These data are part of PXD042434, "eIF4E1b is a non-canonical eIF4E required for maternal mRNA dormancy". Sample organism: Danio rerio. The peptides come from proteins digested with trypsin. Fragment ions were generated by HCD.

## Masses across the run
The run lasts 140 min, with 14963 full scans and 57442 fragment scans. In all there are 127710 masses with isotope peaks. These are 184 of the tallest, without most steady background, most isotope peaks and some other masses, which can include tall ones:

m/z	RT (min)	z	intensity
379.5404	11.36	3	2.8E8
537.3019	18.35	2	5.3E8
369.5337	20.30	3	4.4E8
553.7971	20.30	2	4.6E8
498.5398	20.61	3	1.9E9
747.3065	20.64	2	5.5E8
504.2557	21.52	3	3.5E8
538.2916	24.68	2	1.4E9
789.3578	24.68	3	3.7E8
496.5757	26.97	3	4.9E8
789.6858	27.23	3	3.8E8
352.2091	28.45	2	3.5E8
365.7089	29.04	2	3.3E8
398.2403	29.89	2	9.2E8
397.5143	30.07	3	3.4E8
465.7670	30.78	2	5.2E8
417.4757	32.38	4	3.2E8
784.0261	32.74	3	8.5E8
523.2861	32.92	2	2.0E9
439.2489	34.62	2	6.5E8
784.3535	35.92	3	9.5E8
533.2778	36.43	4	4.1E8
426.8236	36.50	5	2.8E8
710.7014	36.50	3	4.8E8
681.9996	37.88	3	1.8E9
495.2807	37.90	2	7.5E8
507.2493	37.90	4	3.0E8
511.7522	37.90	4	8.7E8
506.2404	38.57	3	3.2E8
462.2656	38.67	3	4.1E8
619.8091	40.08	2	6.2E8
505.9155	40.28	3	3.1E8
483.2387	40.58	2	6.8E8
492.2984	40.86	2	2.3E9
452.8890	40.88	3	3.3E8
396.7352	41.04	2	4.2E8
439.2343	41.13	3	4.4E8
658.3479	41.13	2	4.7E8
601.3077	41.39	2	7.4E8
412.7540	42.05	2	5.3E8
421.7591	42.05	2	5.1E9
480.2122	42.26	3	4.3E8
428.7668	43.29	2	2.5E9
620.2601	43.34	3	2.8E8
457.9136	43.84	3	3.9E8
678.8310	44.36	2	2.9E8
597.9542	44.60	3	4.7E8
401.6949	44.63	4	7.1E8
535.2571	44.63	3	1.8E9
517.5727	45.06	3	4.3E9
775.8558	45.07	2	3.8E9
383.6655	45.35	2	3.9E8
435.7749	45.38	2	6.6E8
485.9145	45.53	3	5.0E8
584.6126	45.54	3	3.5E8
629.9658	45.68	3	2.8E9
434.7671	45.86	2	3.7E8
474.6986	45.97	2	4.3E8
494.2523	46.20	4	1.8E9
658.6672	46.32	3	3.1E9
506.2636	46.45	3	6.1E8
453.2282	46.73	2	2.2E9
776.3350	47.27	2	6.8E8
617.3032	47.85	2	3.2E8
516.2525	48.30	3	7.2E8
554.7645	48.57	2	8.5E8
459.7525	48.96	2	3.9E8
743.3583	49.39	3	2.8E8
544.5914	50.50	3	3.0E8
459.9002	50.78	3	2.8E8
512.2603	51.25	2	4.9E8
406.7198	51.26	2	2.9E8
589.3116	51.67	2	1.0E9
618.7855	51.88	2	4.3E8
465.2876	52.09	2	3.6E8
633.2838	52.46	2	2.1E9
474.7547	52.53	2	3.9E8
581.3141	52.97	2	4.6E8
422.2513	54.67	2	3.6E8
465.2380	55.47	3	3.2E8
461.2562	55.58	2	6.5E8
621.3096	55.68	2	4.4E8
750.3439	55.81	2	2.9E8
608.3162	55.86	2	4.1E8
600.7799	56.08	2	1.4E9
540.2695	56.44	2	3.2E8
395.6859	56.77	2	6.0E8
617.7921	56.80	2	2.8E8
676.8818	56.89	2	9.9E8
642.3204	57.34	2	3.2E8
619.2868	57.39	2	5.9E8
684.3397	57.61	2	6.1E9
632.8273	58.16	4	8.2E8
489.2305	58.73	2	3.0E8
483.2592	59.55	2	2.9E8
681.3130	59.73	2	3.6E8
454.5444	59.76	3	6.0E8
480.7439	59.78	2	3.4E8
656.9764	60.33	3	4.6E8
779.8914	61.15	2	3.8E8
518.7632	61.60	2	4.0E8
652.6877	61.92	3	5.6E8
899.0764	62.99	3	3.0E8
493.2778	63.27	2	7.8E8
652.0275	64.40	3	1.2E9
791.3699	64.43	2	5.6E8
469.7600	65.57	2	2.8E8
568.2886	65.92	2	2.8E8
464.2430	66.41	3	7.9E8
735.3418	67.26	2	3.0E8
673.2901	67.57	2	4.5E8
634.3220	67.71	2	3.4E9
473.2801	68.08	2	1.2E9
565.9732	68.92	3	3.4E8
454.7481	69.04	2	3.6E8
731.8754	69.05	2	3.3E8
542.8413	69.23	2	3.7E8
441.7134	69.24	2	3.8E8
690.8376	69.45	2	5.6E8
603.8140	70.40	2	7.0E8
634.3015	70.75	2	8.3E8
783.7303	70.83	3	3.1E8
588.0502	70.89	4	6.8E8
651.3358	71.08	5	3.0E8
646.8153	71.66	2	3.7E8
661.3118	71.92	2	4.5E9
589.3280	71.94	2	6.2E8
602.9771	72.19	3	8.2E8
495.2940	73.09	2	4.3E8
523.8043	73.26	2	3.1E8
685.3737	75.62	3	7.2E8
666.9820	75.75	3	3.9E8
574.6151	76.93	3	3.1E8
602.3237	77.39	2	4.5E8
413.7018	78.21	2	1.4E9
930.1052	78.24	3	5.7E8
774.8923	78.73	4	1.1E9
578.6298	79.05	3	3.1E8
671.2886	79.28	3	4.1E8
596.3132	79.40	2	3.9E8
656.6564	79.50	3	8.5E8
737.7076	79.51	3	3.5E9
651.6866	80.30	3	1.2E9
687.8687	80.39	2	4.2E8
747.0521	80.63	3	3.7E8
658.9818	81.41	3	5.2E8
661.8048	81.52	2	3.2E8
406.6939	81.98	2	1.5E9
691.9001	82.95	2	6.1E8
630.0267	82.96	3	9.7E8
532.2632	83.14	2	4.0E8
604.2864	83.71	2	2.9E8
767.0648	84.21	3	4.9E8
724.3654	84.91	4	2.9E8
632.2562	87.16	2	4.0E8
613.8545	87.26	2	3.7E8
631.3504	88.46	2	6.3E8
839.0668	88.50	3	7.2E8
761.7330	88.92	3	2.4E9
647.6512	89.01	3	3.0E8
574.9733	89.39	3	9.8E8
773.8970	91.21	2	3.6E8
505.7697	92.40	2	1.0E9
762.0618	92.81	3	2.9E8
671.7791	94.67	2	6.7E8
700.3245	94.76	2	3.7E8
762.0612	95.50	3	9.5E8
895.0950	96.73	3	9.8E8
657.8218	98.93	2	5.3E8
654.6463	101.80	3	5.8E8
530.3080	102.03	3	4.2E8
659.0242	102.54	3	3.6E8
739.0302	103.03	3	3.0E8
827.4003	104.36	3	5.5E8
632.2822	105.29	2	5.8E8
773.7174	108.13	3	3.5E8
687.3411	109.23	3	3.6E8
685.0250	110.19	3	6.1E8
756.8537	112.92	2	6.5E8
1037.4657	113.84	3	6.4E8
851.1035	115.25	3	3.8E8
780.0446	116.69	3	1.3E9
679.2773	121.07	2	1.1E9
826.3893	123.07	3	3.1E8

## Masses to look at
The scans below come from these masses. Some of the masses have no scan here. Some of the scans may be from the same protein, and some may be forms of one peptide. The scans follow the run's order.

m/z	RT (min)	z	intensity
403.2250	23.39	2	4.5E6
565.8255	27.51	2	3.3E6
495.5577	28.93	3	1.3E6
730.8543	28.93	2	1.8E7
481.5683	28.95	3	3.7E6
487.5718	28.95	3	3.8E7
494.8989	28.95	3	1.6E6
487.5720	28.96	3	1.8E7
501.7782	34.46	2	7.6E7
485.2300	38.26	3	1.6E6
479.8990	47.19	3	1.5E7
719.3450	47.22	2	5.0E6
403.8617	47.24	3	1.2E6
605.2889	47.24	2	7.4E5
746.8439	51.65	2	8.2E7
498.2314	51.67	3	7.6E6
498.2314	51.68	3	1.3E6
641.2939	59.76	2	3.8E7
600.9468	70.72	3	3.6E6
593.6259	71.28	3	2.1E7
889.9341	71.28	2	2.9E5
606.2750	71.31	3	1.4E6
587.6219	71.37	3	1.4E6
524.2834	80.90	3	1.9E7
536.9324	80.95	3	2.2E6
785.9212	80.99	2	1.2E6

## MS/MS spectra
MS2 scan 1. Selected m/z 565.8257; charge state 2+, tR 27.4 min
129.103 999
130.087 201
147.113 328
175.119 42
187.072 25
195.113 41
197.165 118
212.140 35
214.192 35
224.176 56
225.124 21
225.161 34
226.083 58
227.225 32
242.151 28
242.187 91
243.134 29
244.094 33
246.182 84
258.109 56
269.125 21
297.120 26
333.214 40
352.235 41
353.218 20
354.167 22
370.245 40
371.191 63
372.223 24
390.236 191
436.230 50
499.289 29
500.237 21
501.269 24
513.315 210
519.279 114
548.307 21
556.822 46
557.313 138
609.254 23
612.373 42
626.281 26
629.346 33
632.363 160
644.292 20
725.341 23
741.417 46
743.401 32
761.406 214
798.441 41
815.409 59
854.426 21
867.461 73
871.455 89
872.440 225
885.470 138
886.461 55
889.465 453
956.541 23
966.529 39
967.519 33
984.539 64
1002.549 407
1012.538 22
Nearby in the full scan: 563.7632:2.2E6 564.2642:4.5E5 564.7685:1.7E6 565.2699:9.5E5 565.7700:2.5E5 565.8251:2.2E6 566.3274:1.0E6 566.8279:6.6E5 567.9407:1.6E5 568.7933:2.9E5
ID: KLQELEGSVK (secure)
Source protein: Myosin-10 isoform X1 (myh10, A0A8M3BA62)
Marked peaks:
y1	147.113
y2	246.182
y3	333.214
y4	390.236
y5	519.279
y6	632.363
y7	761.406
y8	889.465
y9	1002.549
b2	242.187
b3	370.245
b4	499.289
b5	612.373
b6	741.417
b7	798.441
b8	885.470
b9	984.539
y1-H2O	129.103
y1-NH3	130.087
y4-H2O	372.223
y5-H2O	501.269
y7-H2O	743.401
y8-H2O	871.455
y8-NH3	872.440
y8-H2O++	436.230
b2-H2O	224.176
b2-NH3	225.161
b3-H2O	352.235
b3-NH3	353.218
b8-H2O	867.461
b9-H2O	966.529
b9-NH3	967.519
a2	214.192
a9	956.541
precursor-H2O++	556.822
precursor-NH3++	557.313
int(EG)	187.072
int(EL-H2O)	225.124
int(LQ)	242.151
int(EL)	243.134
int(QE)	258.109
int(LQE)	371.191
int(QELE)	500.237

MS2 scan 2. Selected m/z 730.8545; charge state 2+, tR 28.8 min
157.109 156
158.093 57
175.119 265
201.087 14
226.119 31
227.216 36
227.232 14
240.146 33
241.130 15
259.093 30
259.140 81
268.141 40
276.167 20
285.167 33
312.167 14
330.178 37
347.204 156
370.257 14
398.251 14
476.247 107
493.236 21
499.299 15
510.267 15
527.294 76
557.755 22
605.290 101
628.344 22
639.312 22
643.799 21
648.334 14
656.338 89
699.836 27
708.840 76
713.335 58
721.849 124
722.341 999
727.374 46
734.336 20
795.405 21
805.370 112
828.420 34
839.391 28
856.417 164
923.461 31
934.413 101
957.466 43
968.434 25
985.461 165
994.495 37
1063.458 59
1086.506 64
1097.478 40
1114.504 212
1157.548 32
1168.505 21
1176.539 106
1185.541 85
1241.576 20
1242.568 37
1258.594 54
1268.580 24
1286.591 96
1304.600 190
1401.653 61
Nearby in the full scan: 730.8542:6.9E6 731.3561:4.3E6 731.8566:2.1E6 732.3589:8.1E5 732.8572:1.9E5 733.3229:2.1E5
ID: RQLEEAEEEATR (secure)
Source protein: Myosin-10 isoform X1 (myh10, A0A8M3BA62)
Marked peaks:
y1	175.119
y2	276.167
y3	347.204
y4	476.247
y5	605.290
y6	734.336
y7	805.370
y8	934.413
y9	1063.458
y10	1176.539
y11	1304.600
b2	285.167
b3	398.251
b4	527.294
b5	656.338
b6	727.374
b7	856.417
b8	985.461
b8++	493.236
b9	1114.504
b9++	557.755
b10	1185.541
b11	1286.591
b11++	643.799
y1-H2O	157.109
y1-NH3	158.093
y2-NH3	259.140
y3-NH3	330.178
b2-NH3	268.141
b4-NH3	510.267
b5-NH3	639.312
b7-NH3	839.391
b8-NH3	968.434
b9-NH3	1097.478
b10-NH3	1168.505
b11-H2O	1268.580
a3	370.257
a4	499.299
a5	628.344
a7	828.420
a8	957.466
a9	1086.506
a10	1157.548
a11	1258.594
precursor-H2O++	721.849
precursor-NH3++	722.341
int(EA)	201.087
int(EE)	259.093

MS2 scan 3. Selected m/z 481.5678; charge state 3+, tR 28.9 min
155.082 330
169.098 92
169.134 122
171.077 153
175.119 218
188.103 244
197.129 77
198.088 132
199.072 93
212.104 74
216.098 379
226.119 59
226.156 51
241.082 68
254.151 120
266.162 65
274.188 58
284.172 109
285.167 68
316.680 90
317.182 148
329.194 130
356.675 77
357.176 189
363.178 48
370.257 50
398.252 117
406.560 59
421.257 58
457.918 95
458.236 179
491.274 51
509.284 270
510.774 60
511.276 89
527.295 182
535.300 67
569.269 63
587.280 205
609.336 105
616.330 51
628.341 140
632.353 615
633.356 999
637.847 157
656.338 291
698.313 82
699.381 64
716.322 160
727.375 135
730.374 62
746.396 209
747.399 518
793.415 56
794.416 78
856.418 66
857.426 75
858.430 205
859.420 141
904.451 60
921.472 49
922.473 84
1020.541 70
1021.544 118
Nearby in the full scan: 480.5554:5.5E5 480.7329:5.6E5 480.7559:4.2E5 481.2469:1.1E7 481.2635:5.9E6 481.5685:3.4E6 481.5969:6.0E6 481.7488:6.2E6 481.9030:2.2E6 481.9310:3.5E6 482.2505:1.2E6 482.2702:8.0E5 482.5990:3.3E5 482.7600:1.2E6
Against scan 2, the neutral mass is about 18.01 Da lighter. Shared peaks include that scan's b2, b3, b4, b5, b6, b7 and y1. Shifted by that mass: scan 2's y3 to 329.194, y4 to 458.236, y5 to 587.280, y6 to 716.322.
ID: RQLEEAEEEAT[Dehydrated]R (probable) / RQLEEAEEE[Dehydrated]ATR (outside chance)
Source protein: Myosin-10 isoform X1 (myh10, A0A8M3BA62)
Marked peaks (first sequence):
y1	175.119
y3	329.194
y4	458.236
y5	587.280
y6	716.322
b2	285.167
b3	398.252
b4	527.295
b5	656.338
b6	727.375
b7	856.418
y5-H2O	569.269
y6-H2O	698.313
b4-H2O	509.284
a3	370.257
a5	628.341
a6	699.381

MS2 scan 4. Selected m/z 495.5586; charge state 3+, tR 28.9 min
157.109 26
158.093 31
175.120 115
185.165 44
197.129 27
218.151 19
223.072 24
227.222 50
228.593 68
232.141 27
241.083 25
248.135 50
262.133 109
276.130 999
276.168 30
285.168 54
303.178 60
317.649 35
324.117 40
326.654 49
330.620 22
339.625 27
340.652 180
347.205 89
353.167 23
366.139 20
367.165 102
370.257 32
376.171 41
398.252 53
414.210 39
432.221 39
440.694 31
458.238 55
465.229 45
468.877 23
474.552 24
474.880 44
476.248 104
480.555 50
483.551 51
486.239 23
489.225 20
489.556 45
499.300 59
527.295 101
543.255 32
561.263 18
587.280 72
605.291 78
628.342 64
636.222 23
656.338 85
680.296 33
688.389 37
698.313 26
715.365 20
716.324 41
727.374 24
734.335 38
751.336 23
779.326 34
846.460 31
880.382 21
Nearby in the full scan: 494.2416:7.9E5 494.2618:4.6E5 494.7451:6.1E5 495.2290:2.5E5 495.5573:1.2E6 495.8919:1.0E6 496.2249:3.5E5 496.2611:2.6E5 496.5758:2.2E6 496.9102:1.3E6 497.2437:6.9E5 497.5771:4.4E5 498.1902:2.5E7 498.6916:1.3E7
Relative to scan 2, this peptide measures about 23.96 Da heavier. The peaks in common include scan 2's b2, b3, y1, y2, y3, y4, y5 and y6. Shifted by that mass: that scan's b5 to 680.296, b6 to 751.336, b7 to 880.382.
ID: RQLEEAEEEATR, carrying an aluminium ion in place of three protons (+23.958 Da) at an undetermined site (probable)
Source protein: Myosin-10 isoform X1 (myh10, A0A8M3BA62)
Marked peaks:
y1	175.120
y2	276.168
y3	347.205
y4	476.248
y5	605.291
y6	734.335
b2	285.168
b3	398.252
b4++	276.130
b5	680.296
b5++	340.652
b6	751.336
b6++	376.171
b7	880.382
b7++	440.694
y1-H2O	157.109
y1-NH3	158.093
y4-H2O	458.238
y5-H2O	587.280
y6-H2O	716.324
b6-H2O++	367.165
a3	370.257
precursor-H2O+++	489.556

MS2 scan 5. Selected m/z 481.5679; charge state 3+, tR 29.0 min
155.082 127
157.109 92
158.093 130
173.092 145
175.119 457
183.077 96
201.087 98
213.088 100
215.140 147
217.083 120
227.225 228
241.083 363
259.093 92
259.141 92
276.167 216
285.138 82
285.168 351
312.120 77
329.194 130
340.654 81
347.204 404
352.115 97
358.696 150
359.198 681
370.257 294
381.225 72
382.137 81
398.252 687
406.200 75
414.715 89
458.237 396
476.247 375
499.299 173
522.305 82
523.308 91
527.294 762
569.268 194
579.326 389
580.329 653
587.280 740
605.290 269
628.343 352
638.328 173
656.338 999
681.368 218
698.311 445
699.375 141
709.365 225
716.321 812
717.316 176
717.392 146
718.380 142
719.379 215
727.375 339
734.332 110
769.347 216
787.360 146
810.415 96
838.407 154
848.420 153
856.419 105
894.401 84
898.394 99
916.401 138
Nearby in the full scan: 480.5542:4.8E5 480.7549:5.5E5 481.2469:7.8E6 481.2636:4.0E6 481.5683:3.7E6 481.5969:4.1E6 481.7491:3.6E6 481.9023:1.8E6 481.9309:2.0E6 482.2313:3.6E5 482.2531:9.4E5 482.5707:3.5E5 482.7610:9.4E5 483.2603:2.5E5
The same precursor as scan 3 and at about the same time. A modification may sit on another residue here, which would move the fragments between the two sites. Recurring here: scan 3's b3, b4, b5, b6, b7, y1, y5 and y6.
ID: RQLEEAEE[Dehydrated]EATR (uncertain) / RQLEEAE[Dehydrated]EEATR (outside chance) / RQLEEAEEE[Dehydrated]ATR (outside chance)
Source protein: Myosin-10 isoform X1 (myh10, A0A8M3BA62)
Marked peaks (first sequence):
y1	175.119
y2	276.167
y3	347.204
y4	476.247
y5	587.280
y6	716.321
y7	787.360
y8	916.401
b2	285.168
b3	398.252
b4	527.294
b5	656.338
b6	727.375
b7	856.419
y1-H2O	157.109
y1-NH3	158.093
y2-NH3	259.141
y3-H2O	329.194
y4-H2O	458.237
y5-H2O	569.268
y5-H2O++	285.138
y6-H2O	698.311
y7-H2O	769.347
y8-H2O	898.394
b3-NH3	381.225
b5-H2O	638.328
b6-H2O	709.365
b7-H2O	838.407
a3	370.257
a4	499.299
a5	628.343
a6	699.375
int(AT-H2O)	155.082
int(AT)	173.092
int(EA-H2O)	183.077
int(EA)	201.087
int(EE[Dehydrated]-CO)	213.088
int(EE[Dehydrated])	241.083
int(EE)	259.093
int(AEE[Dehydrated])	312.120

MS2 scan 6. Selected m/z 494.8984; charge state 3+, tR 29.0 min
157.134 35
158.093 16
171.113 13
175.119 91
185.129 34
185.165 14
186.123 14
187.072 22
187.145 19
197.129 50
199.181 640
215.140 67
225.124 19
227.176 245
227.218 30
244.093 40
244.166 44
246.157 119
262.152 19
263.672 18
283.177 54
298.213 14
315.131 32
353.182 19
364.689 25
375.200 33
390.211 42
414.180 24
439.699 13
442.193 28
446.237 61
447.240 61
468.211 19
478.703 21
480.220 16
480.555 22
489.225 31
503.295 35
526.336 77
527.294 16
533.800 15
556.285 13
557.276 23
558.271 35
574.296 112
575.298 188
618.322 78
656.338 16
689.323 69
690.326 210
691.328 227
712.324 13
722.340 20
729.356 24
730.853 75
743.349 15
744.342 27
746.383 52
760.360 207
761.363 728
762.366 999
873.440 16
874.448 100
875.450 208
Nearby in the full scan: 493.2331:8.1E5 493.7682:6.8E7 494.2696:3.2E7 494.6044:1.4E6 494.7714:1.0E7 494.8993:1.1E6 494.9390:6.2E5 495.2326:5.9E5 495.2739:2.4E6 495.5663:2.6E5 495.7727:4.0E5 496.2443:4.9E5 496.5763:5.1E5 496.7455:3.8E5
ID: none found

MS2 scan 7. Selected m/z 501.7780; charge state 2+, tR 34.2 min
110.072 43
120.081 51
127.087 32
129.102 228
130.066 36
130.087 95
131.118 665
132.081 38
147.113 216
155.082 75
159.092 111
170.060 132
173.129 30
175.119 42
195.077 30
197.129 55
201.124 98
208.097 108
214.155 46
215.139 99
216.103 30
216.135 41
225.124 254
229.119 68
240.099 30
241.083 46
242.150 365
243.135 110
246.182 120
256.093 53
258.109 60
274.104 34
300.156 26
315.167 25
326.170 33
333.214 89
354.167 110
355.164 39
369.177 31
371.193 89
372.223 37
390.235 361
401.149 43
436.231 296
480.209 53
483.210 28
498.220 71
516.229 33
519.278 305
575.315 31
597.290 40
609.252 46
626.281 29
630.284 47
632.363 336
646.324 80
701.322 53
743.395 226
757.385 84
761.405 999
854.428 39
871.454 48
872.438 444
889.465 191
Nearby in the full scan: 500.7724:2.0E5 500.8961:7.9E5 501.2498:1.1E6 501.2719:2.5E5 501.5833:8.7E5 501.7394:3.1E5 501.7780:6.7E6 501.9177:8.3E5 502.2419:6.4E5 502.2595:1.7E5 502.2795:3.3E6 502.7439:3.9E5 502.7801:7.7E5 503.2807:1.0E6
Relative to scan 1, this peptide measures about 128.10 Da lighter. Shared peaks include scan 1's y1, y2, y3, y4, y5, y6, y7 and y8. Shifted by that mass: scan 1's b3 to 242.150 (b2 here), b4 to 371.193 (b3 here).
ID: LQELEGSVK (secure)
Source protein: Myosin-10 isoform X1 (myh10, A0A8M3BA62)
Marked peaks:
y1	147.113
y2	246.182
y3	333.214
y4	390.235
y5	519.278
y6	632.363
y7	761.405
y8	889.465
b2	242.150
b3	371.193
y1-H2O	129.102
y1-NH3	130.087
y4-H2O	372.223
y7-H2O	743.395
y8-H2O	871.454
y8-NH3	872.438
y8-H2O++	436.231
b2-NH3	225.124
b3-NH3	354.167
a2	214.155
int(EL-CO)	215.139
int(QE-H2O)	240.099
int(EL)	243.135
int(EGS-H2O)	256.093
int(QE)	258.109
int(EGS)	274.104
int(LEG)	300.156

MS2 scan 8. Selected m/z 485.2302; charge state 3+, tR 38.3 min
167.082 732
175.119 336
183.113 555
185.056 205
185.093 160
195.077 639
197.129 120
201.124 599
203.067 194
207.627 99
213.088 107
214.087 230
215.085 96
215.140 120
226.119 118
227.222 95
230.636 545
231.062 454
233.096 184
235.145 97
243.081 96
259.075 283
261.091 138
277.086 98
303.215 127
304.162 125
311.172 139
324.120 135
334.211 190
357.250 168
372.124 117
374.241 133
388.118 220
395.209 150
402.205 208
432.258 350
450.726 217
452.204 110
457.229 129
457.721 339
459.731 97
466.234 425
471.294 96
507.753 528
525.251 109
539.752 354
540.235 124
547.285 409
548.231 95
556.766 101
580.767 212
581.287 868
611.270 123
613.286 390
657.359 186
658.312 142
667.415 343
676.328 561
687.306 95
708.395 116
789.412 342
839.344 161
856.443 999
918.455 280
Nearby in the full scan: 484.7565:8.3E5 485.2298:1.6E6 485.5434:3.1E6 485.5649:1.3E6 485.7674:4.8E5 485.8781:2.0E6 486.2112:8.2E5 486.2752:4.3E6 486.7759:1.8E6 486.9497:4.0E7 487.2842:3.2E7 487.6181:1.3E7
ID: EVFM[Oxidation]QVEDERR (secure)
Source protein: Myosin-10 isoform X1 (myh10, A0A8M3BA62)
Marked peaks:
y1	175.119
y3++	230.636
y6++	402.205
y7++	466.234
y8++	539.752
y9++	613.286
y5-NH3	687.306
y7-H2O++	457.229
y7-NH3++	457.721
y8-CH4SO++	507.753
y9-CH4SO++	581.287
a2	201.124

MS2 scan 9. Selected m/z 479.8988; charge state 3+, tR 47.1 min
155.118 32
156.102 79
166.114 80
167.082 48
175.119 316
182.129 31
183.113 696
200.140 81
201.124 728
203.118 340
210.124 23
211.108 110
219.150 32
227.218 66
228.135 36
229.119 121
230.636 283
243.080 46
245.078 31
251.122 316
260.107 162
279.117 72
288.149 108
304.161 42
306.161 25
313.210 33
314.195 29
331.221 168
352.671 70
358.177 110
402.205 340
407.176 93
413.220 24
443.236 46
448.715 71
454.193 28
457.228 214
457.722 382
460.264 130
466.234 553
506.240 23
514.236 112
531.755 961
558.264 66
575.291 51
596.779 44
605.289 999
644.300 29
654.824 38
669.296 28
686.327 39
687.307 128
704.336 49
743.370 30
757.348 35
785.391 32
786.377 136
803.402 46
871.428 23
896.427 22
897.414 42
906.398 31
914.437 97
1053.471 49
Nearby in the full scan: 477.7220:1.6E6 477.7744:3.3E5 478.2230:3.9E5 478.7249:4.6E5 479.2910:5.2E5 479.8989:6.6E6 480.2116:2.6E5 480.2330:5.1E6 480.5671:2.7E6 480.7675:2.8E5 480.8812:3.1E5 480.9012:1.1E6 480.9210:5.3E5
Compared with scan 8, this peptide measures about 15.99 Da lighter. Shared peaks include that scan's y1, y3++, y6++ and y7++. Moved by the same mass, divided by the ion's charge: that scan's y8++ to 531.755, y9++ to 605.289.
ID: EVFMQVEDERR (secure)
Source protein: Myosin-10 isoform X1 (myh10, A0A8M3BA62)
Marked peaks:
y1	175.119
y2	331.221
y2++	166.114
y3	460.264
y3++	230.636
y4	575.291
y4++	288.149
y5	704.336
y5++	352.671
y6	803.402
y6++	402.205
y7++	466.234
y8++	531.755
y9++	605.289
y10++	654.824
b2	229.119
y2-H2O	313.210
y2-NH3	314.195
y3-NH3	443.236
y4-NH3	558.264
y5-H2O	686.327
y5-NH3	687.307
y6-H2O	785.391
y6-NH3	786.377
y7-NH3	914.437
y7-H2O++	457.228
y7-NH3++	457.722
y9-NH3++	596.779
b2-H2O	211.108
b3-H2O	358.177
a2	201.124
int(QV-CO)	200.140
int(QV)	228.135
int(ED)	245.078
int(FM-CO)	251.122
int(MQ)	260.107
int(FM)	279.117
int(FMQ)	407.176

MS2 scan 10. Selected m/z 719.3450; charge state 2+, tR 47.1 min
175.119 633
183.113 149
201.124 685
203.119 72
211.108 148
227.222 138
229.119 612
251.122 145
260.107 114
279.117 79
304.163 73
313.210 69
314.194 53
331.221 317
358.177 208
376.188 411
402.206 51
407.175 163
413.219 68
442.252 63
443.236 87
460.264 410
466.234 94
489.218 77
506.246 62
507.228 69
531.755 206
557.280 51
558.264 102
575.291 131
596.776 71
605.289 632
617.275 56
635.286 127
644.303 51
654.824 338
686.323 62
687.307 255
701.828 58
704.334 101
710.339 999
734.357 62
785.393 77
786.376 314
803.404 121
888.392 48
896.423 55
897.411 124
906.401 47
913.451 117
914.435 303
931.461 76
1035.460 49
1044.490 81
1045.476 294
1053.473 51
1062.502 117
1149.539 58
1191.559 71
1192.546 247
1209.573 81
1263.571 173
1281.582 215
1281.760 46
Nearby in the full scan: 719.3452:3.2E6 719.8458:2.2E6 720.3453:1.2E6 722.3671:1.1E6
Same neutral mass as scan 9, at another charge and at about the same time. Shared peaks include scan 9's y4, y5, y6, y6++, y7++, y8++, y9++ and y10++.
ID: EVFMQVEDERR (secure)
Source protein: Myosin-10 isoform X1 (myh10, A0A8M3BA62)
Marked peaks:
y1	175.119
y2	331.221
y3	460.264
y4	575.291
y5	704.334
y6	803.404
y6++	402.206
y7	931.461
y7++	466.234
y8	1062.502
y8++	531.755
y9	1209.573
y9++	605.289
y10++	654.824
b2	229.119
b3	376.188
b4	507.228
b5	635.286
b6	734.357
b10	1263.571
y2-H2O	313.210
y2-NH3	314.194
y3-H2O	442.252
y3-NH3	443.236
y4-H2O	557.280
y4-NH3	558.264
y5-H2O	686.323
y5-NH3	687.307
y6-H2O	785.393
y6-NH3	786.376
y7-H2O	913.451
y7-NH3	914.435
y8-H2O	1044.490
y8-NH3	1045.476
y9-H2O	1191.559
y9-NH3	1192.546
y9-NH3++	596.776
b2-H2O	211.108
b3-H2O	358.177
b4-H2O	489.218
b5-H2O	617.275
a2	201.124
precursor-H2O++	710.339
int(FM-CO)	251.122
int(MQ)	260.107
int(FM)	279.117
int(FMQ)	407.175
int(VFMQ)	506.246

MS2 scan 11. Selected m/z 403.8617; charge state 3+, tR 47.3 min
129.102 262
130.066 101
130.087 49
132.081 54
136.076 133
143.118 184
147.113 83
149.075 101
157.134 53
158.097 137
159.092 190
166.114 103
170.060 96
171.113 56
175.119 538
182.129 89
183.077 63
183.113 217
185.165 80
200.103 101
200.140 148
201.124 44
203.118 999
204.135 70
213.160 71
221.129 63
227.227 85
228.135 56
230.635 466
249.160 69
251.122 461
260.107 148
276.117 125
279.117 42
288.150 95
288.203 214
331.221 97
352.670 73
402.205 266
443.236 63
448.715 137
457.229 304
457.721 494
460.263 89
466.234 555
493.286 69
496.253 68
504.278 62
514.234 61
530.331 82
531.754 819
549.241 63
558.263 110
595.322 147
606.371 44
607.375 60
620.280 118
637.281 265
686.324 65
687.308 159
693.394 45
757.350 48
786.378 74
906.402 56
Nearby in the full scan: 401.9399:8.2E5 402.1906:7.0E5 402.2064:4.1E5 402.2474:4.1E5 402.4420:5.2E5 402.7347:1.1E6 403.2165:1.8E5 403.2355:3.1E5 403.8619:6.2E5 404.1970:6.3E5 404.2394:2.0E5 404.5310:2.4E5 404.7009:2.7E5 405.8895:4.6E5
Relative to scan 9, this peptide measures about 228.11 Da lighter. Shared peaks include that scan's y2++, y3, y3++, y4++, y5++, y6++, y7++ and y8++.
ID: FMQVEDERR (secure)
Source protein: Myosin-10 isoform X1 (myh10, A0A8M3BA62)
Marked peaks:
y1	175.119
y2	331.221
y2++	166.114
y3	460.263
y3++	230.635
y4++	288.150
y5++	352.670
y6++	402.205
y7++	466.234
y8++	531.754
b2	279.117
y3-NH3	443.236
y4-NH3	558.263
y5-H2O	686.324
y5-NH3	687.308
y6-NH3	786.378
y7-H2O++	457.229
y7-NH3++	457.721
a2	251.122
int(QV-CO)	200.140
int(QV)	228.135
int(MQ)	260.107

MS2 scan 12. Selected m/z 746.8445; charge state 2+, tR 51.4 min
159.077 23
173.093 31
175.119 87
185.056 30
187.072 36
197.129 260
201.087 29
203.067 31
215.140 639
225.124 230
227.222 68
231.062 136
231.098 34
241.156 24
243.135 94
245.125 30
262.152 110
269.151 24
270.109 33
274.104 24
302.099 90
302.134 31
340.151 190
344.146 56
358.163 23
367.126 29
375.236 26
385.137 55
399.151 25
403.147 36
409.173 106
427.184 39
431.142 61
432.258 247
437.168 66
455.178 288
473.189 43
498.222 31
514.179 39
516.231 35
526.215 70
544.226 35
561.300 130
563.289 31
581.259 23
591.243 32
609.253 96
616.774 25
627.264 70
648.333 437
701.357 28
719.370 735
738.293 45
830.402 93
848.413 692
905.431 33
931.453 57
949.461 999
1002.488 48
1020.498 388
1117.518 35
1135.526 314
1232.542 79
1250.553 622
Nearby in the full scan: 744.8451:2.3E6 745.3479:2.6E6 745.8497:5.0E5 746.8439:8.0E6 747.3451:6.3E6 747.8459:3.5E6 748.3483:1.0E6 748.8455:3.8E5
ID: ELDDATEASEGLSR (secure)
Source protein: Myosin-10 isoform X1 (myh10, A0A8M3BA62)
Marked peaks:
y1	175.119
y2	262.152
y3	375.236
y4	432.258
y5	561.300
y6	648.333
y7	719.370
y8	848.413
y9	949.461
y10	1020.498
y11	1135.526
y12	1250.553
b2	243.135
b3	358.163
b4	473.189
b5	544.226
y2-NH3	245.125
y7-H2O	701.357
y8-H2O	830.402
y9-H2O	931.453
y10-H2O	1002.488
y11-H2O	1117.518
y12-H2O	1232.542
y12-H2O++	616.774
b2-H2O	225.124
b3-H2O	340.151
b4-H2O	455.178
b5-H2O	526.215
b6-H2O	627.264
a2	215.140
a5	516.231
int(AS)	159.077
int(AT)	173.093
int(DA)	187.072
int(EA)	201.087
int(DD-CO)	203.067
int(DD)	231.062
int(TE)	231.098
int(SEG)	274.104
int(DDA)	302.099
int(ATE)	302.134
int(LDD)	344.146
int(DDAT)	403.147

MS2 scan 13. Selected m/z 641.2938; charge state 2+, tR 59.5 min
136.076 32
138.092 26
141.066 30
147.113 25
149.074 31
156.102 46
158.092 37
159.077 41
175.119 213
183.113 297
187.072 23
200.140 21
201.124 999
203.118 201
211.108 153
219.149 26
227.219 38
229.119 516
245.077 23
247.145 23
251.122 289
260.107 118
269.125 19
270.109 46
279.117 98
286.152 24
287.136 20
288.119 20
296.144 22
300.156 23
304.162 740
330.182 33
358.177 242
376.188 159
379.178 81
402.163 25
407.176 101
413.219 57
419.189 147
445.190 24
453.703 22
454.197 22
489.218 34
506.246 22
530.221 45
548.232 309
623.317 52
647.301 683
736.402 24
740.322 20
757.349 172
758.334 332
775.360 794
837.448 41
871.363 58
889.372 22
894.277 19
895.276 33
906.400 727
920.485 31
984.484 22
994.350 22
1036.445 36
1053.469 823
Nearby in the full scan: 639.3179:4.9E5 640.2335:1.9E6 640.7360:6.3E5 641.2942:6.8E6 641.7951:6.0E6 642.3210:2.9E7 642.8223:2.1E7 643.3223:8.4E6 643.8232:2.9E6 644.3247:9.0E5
Against scan 9, this peptide measures about 156.10 Da lighter. Recurring here: that scan's b2 and y1. Moved by the same mass, divided by the ion's charge: that scan's y3 to 304.162 (y2 here), y4 to 419.189 (y3 here), y5 to 548.232 (y4 here), y6 to 647.301 (y5 here), y8++ to 453.703 (y7++ here).
ID: EVFMQVEDER (secure)
Source protein: Myosin-10 isoform X1 (myh10, A0A8M3BA62)
Marked peaks:
y1	175.119
y2	304.162
y3	419.189
y4	548.232
y5	647.301
y6	775.360
y7	906.400
y7++	453.703
y8	1053.469
b2	229.119
b3	376.188
y1-NH3	158.092
y2-H2O	286.152
y2-NH3	287.136
y3-NH3	402.163
y4-H2O	530.221
y6-H2O	757.349
y6-NH3	758.334
y6-H2O++	379.178
y7-NH3	889.372
y7-NH3++	445.190
y8-NH3	1036.445
b2-H2O	211.108
b3-H2O	358.177
b4-H2O	489.218
a2	201.124
int(VF-CO)	219.149
int(ED)	245.077
int(VF)	247.145
int(FM-CO)	251.122
int(MQ)	260.107
int(FM)	279.117
int(FMQ)	407.176
int(VFMQ)	506.246

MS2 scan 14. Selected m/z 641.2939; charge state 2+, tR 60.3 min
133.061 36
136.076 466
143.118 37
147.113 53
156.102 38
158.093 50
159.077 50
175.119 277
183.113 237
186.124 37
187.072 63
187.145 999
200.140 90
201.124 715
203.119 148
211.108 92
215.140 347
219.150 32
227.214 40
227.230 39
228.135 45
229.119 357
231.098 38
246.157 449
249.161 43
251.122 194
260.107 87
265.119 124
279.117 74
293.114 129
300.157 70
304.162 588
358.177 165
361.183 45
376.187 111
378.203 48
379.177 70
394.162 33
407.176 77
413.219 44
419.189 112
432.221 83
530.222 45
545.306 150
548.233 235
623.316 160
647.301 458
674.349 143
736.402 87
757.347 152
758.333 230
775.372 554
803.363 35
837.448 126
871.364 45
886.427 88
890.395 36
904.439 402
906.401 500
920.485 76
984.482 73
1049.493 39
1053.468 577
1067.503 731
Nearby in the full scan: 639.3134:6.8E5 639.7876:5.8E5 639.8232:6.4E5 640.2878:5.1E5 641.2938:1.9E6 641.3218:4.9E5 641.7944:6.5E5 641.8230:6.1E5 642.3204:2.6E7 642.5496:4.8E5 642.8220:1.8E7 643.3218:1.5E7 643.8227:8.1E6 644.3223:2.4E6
Same precursor as scan 13. The peaks in common include that scan's b3, y1, y2, y3, y4, y5, y7 and y8.
ID: EVFMQVEDER (secure)
Source protein: Myosin-10 isoform X1 (myh10, A0A8M3BA62)
Marked peaks:
y1	175.119
y2	304.162
y3	419.189
y4	548.233
y5	647.301
y7	906.401
y8	1053.468
b2	229.119
b3	376.187
y1-NH3	158.093
y4-H2O	530.222
y6-H2O	757.347
y6-NH3	758.333
y6-H2O++	379.177
b2-H2O	211.108
b3-H2O	358.177
a2	201.124
int(QV-CO)	200.140
int(QV)	228.135
int(FM-CO)	251.122
int(MQ)	260.107
int(FM)	279.117
int(FMQ)	407.176

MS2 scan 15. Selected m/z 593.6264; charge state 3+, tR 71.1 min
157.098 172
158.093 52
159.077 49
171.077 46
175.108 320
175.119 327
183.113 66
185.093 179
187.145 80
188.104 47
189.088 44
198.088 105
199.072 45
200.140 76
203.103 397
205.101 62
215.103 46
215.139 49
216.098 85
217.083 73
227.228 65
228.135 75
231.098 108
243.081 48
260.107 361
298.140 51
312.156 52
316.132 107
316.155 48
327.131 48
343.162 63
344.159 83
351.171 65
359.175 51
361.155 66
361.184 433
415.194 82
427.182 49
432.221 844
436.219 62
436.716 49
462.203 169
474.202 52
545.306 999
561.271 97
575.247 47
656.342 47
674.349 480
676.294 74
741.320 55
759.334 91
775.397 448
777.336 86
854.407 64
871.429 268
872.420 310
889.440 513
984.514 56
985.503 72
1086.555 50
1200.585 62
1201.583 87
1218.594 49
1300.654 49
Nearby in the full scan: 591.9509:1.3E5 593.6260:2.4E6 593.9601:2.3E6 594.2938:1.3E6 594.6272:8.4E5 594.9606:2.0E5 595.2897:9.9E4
ID: TTMQVDTLNTELAGER (secure)
Source protein: Myosin-10 isoform X1 (myh10, A0A8M3BA62)
Marked peaks:
y1	175.119
y3	361.184
y4	432.221
y5	545.306
y6	674.349
y7	775.397
y8	889.440
y11	1218.594
b2	203.103
b4	462.203
b5	561.271
b6	676.294
y1-NH3	158.093
y3-NH3	344.159
y4-NH3	415.194
y6-H2O	656.342
y8-H2O	871.429
y8-H2O++	436.219
y9-H2O	984.514
y9-NH3	985.503
y10-NH3	1086.555
y11-H2O	1200.585
y11-NH3	1201.583
b2-H2O	185.093
b3-H2O	316.132
b7-H2O	759.334
b8-H2O	872.420
a2	175.108
int(TL-CO)	187.145
int(NT-CO)	188.104
int(DT-CO)	189.088
int(NT-H2O)	198.088
int(DT-H2O)	199.072
int(QV-CO)	200.140
int(VD)	215.103
int(TL)	215.139
int(NT)	216.098
int(DT)	217.083
int(QV)	228.135
int(TE)	231.098
int(MQ)	260.107
int(QVD)	343.162
int(MQV)	359.175
int(TMQ)	361.155
int(MQVD)	474.202

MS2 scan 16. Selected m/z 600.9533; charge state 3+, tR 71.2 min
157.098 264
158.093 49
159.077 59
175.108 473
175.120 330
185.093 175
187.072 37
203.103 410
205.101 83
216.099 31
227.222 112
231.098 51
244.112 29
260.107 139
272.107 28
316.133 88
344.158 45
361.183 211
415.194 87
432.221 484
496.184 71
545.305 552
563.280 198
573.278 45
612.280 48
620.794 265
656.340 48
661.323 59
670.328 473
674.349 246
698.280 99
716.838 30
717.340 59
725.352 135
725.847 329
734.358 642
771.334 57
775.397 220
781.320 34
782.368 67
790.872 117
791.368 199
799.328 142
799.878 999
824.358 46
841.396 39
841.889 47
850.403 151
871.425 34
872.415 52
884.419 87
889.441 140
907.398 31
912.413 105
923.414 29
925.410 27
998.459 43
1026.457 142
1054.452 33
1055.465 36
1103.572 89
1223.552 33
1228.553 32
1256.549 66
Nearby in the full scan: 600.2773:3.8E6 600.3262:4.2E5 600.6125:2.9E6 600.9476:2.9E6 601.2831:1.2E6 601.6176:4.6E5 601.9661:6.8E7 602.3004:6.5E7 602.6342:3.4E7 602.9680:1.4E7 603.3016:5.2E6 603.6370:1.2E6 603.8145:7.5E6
Compared with scan 15, the neutral mass is about 21.98 Da heavier. The peaks in common include that scan's b2, y1, y3, y4, y5, y6, y7 and y8. Moved by the same mass: scan 15's b6 to 698.280.
ID: TTMQVDTLNTELAGER + a sodium ion in place of a proton (+21.982 Da) (site open) (probable)
Source protein: Myosin-10 isoform X1 (myh10, A0A8M3BA62)
Marked peaks:
y1	175.120
y3	361.183
y4	432.221
y5	545.305
y6	674.349
y7	775.397
y8	889.441
y10	1103.572
y11++	620.794
y12++	670.328
y13++	734.358
y14++	799.878
y15++	850.403
b2	203.103
b6	698.280
b7	799.328
b8	912.413
b9	1026.457
b11	1256.549
y1-NH3	158.093
y3-NH3	344.158
y4-NH3	415.194
y6-H2O	656.340
y8-H2O	871.425
y8-NH3	872.415
y11-NH3	1223.552
y11-NH3++	612.280
y12-H2O++	661.323
y13-H2O++	725.352
y13-NH3++	725.847
y14-H2O++	790.872
y14-NH3++	791.368
y15-H2O++	841.396
y15-NH3++	841.889
b2-H2O	185.093
b3-H2O	316.133
b7-H2O	781.320
a2	175.108
a7	771.334
a8	884.419
a9	998.459
a11	1228.553
int(GE-CO)	159.077
int(GE)	187.072
int(NT)	216.099
int(TE)	231.098
int(MQ)	260.107
int(MQVD[Cation:Na])	496.184

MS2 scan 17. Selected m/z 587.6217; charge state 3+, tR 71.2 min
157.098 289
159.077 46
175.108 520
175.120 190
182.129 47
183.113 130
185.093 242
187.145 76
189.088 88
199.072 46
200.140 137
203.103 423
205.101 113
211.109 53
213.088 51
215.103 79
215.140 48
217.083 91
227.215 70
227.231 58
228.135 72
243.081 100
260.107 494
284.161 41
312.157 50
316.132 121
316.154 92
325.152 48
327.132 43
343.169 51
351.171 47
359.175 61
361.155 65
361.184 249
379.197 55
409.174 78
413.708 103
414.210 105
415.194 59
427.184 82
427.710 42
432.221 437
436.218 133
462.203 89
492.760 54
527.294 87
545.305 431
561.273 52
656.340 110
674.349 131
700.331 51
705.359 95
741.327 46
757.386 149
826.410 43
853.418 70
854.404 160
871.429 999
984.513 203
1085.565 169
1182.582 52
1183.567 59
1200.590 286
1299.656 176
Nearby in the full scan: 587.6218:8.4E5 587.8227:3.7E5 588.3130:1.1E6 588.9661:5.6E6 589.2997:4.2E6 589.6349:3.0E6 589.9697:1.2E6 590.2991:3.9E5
Compared with scan 15, this peptide measures about 18.01 Da lighter. Recurring here: scan 15's b2, b4, b5, y1, y3, y4, y5 and y6. Shifted by that mass: that scan's y7 to 757.386, y8 to 871.429, y11 to 1200.590.
ID: TTMQVDTLNT[Dehydrated]ELAGER (probable)
Source protein: Myosin-10 isoform X1 (myh10, A0A8M3BA62)
Marked peaks:
y1	175.120
y3	361.184
y4	432.221
y5	545.305
y6	674.349
y7	757.386
y7++	379.197
y8	871.429
y8++	436.218
y9	984.513
y9++	492.760
y10	1085.565
y11	1200.590
y12	1299.656
b2	203.103
b4	462.203
b5	561.273
y3-H2O	343.169
y4-H2O	414.210
y4-NH3	415.194
y5-H2O	527.294
y6-H2O	656.340
y8-H2O	853.418
y8-NH3	854.404
y11-H2O	1182.582
y11-NH3	1183.567
y13-H2O++	705.359
b2-H2O	185.093
b3-H2O	316.132
a2	175.108
int(TL-CO)	187.145
int(DT-CO)	189.088
int(DT-H2O)	199.072
int(QV-CO)	200.140
int(T[Dehydrated]E)	213.088
int(VD)	215.103
int(TL)	215.140
int(DT)	217.083
int(QV)	228.135
int(MQ)	260.107
int(VDT)	316.154
int(NT[Dehydrated]E)	327.132
int(MQV)	359.175
int(TMQ)	361.155

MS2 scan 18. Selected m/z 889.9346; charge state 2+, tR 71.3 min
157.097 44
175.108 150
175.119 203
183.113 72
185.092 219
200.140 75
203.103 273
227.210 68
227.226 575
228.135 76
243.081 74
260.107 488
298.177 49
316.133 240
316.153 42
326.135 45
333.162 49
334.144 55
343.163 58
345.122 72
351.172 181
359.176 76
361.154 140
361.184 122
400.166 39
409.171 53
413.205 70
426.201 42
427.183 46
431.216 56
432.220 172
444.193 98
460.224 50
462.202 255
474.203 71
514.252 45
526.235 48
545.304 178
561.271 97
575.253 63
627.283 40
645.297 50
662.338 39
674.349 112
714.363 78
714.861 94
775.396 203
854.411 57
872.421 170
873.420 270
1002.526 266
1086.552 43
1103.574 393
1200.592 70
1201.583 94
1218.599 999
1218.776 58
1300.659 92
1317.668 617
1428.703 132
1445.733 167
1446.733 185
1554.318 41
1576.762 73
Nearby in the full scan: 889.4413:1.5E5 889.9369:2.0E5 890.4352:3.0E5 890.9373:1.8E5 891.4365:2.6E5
The same neutral mass as scan 15, at another charge and at about the same time. The peaks in common include scan 15's b5, y1, y3, y4, y5, y6, y7 and y11.
ID: TTMQVDTLNTELAGER (secure)
Source protein: Myosin-10 isoform X1 (myh10, A0A8M3BA62)
Marked peaks:
y1	175.119
y3	361.184
y4	432.220
y5	545.304
y6	674.349
y7	775.396
y9	1002.526
y10	1103.574
y11	1218.599
y12	1317.668
y13	1445.733
y14	1576.762
b2	203.103
b3	334.144
b4	462.202
b5	561.271
y10-NH3	1086.552
y11-H2O	1200.592
y11-NH3	1201.583
y13-NH3	1428.703
y13-H2O++	714.363
y13-NH3++	714.861
b2-H2O	185.092
b3-H2O	316.133
b4-H2O	444.193
b8-H2O	872.421
a2	175.108
int(QV-CO)	200.140
int(QV)	228.135
int(MQ)	260.107
int(VDT)	316.153
int(QVD)	343.163
int(MQV)	359.176
int(TMQ)	361.154
int(TMQV)	460.224
int(MQVD)	474.203
y13 iso1	1446.733

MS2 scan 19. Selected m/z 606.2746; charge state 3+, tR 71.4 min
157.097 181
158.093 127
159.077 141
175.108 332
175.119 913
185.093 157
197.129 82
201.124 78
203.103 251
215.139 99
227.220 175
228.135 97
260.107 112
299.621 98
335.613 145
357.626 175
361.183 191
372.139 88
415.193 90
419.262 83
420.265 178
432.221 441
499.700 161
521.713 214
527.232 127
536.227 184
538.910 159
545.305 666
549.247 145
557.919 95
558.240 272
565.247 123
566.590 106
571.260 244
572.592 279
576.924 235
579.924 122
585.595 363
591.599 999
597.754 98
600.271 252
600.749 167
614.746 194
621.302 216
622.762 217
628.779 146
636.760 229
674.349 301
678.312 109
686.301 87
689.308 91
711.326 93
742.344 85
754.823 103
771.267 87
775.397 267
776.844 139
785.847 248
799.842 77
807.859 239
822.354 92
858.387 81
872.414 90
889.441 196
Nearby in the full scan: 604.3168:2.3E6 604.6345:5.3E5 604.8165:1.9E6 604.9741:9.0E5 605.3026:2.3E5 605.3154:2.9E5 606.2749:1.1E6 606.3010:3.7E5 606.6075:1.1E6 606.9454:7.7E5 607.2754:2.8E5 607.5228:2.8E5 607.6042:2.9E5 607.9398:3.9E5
Relative to scan 15, this peptide measures about 37.94 Da heavier. Shared peaks include scan 15's b2, y1, y3, y4, y5, y6, y7 and y8.
ID: TTMQVDTLNTELAGER with a calcium ion in place of two protons (+37.947 Da) (unlocalised) (probable)
Source protein: Myosin-10 isoform X1 (myh10, A0A8M3BA62)
Marked peaks:
y1	175.119
y3	361.183
y4	432.221
y5	545.305
y6	674.349
y7	775.397
y8	889.441
y11++	628.779
y12++	678.312
y13++	742.344
y14++	807.859
y14+++	538.910
y15++	858.387
y15+++	572.592
b2	203.103
y1-NH3	158.093
y4-NH3	415.193
y8-NH3	872.414
b2-H2O	185.093
a2	175.108
precursor-H2O+++	600.271

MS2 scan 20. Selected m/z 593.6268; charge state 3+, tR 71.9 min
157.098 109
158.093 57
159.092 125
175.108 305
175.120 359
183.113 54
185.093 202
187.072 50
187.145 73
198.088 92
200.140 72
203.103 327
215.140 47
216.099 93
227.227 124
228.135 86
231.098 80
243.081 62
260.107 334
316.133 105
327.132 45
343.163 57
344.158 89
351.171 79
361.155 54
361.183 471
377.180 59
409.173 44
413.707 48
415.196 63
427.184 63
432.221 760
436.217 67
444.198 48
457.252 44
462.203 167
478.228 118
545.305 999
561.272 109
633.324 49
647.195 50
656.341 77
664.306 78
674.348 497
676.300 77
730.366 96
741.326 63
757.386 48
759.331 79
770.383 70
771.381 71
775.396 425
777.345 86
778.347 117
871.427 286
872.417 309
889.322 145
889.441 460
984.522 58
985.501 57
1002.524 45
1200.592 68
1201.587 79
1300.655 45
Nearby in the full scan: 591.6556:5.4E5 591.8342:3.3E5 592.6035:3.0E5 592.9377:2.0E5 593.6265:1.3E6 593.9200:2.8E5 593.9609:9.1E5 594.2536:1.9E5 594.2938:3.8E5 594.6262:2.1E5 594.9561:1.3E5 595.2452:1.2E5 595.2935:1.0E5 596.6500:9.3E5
Same precursor as scan 15. The peaks in common include that scan's b6, y1, y3, y4, y5, y6, y7 and y8.
ID: TTMQVDTLNTELAGER (secure)
Source protein: Myosin-10 isoform X1 (myh10, A0A8M3BA62)
Marked peaks:
y1	175.120
y3	361.183
y4	432.221
y5	545.305
y6	674.348
y7	775.396
y8	889.441
y9	1002.524
b2	203.103
b4	462.203
b5	561.272
b6	676.300
b7	777.345
y1-NH3	158.093
y3-NH3	344.158
y4-NH3	415.196
y6-H2O	656.341
y7-H2O	757.386
y8-H2O	871.427
y8-H2O++	436.217
y9-H2O	984.522
y9-NH3	985.501
y11-H2O	1200.592
b2-H2O	185.093
b3-H2O	316.133
b7-H2O	759.331
b8-H2O	872.417
a2	175.108
int(GE)	187.072
int(TL-CO)	187.145
int(NT-H2O)	198.088
int(QV-CO)	200.140
int(TL)	215.140
int(NT)	216.099
int(QV)	228.135
int(TE)	231.098
int(MQ)	260.107
int(QVD)	343.163
int(TMQ)	361.155
y11-H2O iso1	1201.587

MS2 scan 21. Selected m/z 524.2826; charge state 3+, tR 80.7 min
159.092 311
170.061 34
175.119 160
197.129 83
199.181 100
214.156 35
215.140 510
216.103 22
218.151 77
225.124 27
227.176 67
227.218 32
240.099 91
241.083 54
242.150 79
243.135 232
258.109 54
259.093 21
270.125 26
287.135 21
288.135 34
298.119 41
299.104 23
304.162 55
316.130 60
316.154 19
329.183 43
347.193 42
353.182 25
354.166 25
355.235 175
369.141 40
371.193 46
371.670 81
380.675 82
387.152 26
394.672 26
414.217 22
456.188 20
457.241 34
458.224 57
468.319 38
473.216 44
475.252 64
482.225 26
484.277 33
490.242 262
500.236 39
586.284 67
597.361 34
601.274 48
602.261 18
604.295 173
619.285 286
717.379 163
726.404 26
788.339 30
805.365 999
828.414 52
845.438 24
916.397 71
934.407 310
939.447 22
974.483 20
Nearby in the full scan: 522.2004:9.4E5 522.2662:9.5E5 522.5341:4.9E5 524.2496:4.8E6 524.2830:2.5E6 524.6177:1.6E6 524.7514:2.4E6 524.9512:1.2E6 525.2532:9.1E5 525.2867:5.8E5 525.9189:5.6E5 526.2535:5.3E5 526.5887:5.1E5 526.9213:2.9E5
ID: ILQLEEQLEQEAK (secure)
Source protein: Myosin-10 isoform X1 (myh10, A0A8M3BA62)
Marked peaks:
y2	218.151
y3	347.193
y4	475.252
y5	604.295
y6	717.379
y7	845.438
y8	974.483
b2	227.176
b3	355.235
b4	468.319
b5	597.361
b6	726.404
y3-H2O	329.183
y4-H2O	457.241
y4-NH3	458.224
y5-H2O	586.284
y7-NH3	828.414
y7-H2O++	414.217
a2	199.181
int(QLE-H2O)	353.182
int(EEQ-H2O)	369.141
int(QLE)	371.193
int(EEQ)	387.152
int(LQLE)	484.277
int(QLEE)	500.236
Probable second peptide in the scan: LEWEWER [z=2] - y1 175.119, b2 243.135, y2 304.162, y3 490.242, y4 619.285, y5 805.365, y6 934.407

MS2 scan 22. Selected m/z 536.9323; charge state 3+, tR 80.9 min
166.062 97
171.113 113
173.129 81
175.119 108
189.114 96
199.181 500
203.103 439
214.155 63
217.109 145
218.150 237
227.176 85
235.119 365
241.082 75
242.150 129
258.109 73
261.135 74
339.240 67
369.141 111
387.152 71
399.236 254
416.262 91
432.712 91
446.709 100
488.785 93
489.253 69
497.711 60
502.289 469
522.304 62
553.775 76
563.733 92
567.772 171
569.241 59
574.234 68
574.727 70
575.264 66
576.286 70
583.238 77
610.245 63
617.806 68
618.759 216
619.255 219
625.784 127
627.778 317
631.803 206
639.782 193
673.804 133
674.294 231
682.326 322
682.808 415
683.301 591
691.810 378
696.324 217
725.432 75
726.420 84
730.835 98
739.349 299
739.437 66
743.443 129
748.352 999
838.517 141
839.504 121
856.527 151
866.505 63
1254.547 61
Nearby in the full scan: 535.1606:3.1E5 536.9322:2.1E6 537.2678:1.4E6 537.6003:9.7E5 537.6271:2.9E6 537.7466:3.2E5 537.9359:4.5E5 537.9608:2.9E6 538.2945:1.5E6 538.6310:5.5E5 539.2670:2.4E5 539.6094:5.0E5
ID: not identified

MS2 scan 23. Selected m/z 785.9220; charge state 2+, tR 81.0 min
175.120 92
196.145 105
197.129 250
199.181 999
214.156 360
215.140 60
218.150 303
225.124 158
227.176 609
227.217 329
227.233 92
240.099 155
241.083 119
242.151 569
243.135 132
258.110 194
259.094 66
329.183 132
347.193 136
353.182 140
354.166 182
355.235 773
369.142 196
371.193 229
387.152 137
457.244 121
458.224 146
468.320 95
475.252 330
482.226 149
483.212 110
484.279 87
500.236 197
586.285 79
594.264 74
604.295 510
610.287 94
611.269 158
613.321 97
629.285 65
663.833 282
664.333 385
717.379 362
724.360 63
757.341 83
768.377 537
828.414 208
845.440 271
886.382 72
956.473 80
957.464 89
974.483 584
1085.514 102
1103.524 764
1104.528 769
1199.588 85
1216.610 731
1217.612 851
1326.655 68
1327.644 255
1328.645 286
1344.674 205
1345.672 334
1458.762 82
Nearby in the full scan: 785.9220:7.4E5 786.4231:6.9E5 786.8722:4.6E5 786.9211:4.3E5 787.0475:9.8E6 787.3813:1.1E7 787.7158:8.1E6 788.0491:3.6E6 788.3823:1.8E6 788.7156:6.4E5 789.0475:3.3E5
Same neutral mass as scan 21, at another charge and at about the same time. Shared peaks include scan 21's b4, y2, y3, y4, y5, y6, y7 and y8.
ID: ILQLEEQLEQEAK (secure)
Source protein: Myosin-10 isoform X1 (myh10, A0A8M3BA62)
Marked peaks:
y2	218.150
y3	347.193
y4	475.252
y5	604.295
y6	717.379
y7	845.440
y8	974.483
y9	1103.524
y10	1216.610
y11	1344.674
b2	227.176
b3	355.235
b4	468.320
y3-H2O	329.183
y4-H2O	457.244
y4-NH3	458.224
y5-H2O	586.285
y7-NH3	828.414
y8-H2O	956.473
y8-NH3	957.464
y9-H2O	1085.514
y10-NH3	1199.588
y11-H2O	1326.655
y11-NH3	1327.644
y11-H2O++	663.833
a2	199.181
int(LQ-CO)	214.156
int(LE-CO)	215.140
int(LE-H2O)	225.124
int(EQ-H2O)	240.099
int(EE-H2O)	241.083
int(LQ)	242.151
int(LE)	243.135
int(EQ)	258.110
int(EE)	259.094
int(QLE-H2O)	353.182
int(EEQ-H2O)	369.142
int(QLE)	371.193
int(EEQ)	387.152
int(LQLE)	484.279
int(QLEE)	500.236
y11-H2O++ iso1	664.333
y9 iso1	1104.528
y10 iso1	1217.612
y11-NH3 iso1	1328.645
y11 iso1	1345.672

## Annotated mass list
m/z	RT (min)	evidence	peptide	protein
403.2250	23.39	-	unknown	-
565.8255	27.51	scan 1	KLQELEGSVK	myh10
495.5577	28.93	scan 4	RQLEEAEEEATR with an aluminium ion in place of three protons (+23.958 Da) (unlocalised)	myh10
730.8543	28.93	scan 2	RQLEEAEEEATR	myh10
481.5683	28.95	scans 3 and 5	RQLEEAEEEAT[Dehydrated]R (site uncertain)	myh10
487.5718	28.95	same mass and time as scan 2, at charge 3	RQLEEAEEEATR	myh10
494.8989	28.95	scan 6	unknown	-
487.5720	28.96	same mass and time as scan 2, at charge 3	RQLEEAEEEATR	myh10
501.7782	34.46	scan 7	LQELEGSVK	myh10
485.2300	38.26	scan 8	EVFM[Oxidation]QVEDERR	myh10
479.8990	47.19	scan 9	EVFMQVEDERR	myh10
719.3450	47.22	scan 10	EVFMQVEDERR	myh10
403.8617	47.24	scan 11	FMQVEDERR	myh10
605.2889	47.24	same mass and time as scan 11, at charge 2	FMQVEDERR	myh10
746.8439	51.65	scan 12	ELDDATEASEGLSR	myh10
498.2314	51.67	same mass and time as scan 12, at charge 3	ELDDATEASEGLSR	myh10
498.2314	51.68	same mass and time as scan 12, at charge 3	ELDDATEASEGLSR	myh10
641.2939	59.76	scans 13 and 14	EVFMQVEDER	myh10
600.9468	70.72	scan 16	TTMQVDTLNTELAGER and a sodium ion in place of a proton (+21.982 Da), position not fixed by the fragments	myh10
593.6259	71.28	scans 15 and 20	TTMQVDTLNTELAGER	myh10
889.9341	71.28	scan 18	TTMQVDTLNTELAGER	myh10
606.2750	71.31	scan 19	TTMQVDTLNTELAGER, carrying a calcium ion in place of two protons (+37.947 Da) at an undetermined site	myh10
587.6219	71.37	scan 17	TTMQVDTLNT[Dehydrated]ELAGER	myh10
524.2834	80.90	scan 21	ILQLEEQLEQEAK	myh10
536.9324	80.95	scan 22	unknown	-
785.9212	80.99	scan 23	ILQLEEQLEQEAK	myh10

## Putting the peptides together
- Scans 1, 2, 3, 4, 5, 7, 8, 9, 10, 11, 12, 13, 14, 15, 16, 17, 18, 19, 20, 21 and 23: 9 peptides of Myosin-10 isoform X1 (myh10, A0A8M3BA62). These scans cover residues 1803-1818, 1841-1850, 1864-1876, 1894-1904, 1925-1936 and 1947-1960 of its 2014 residues.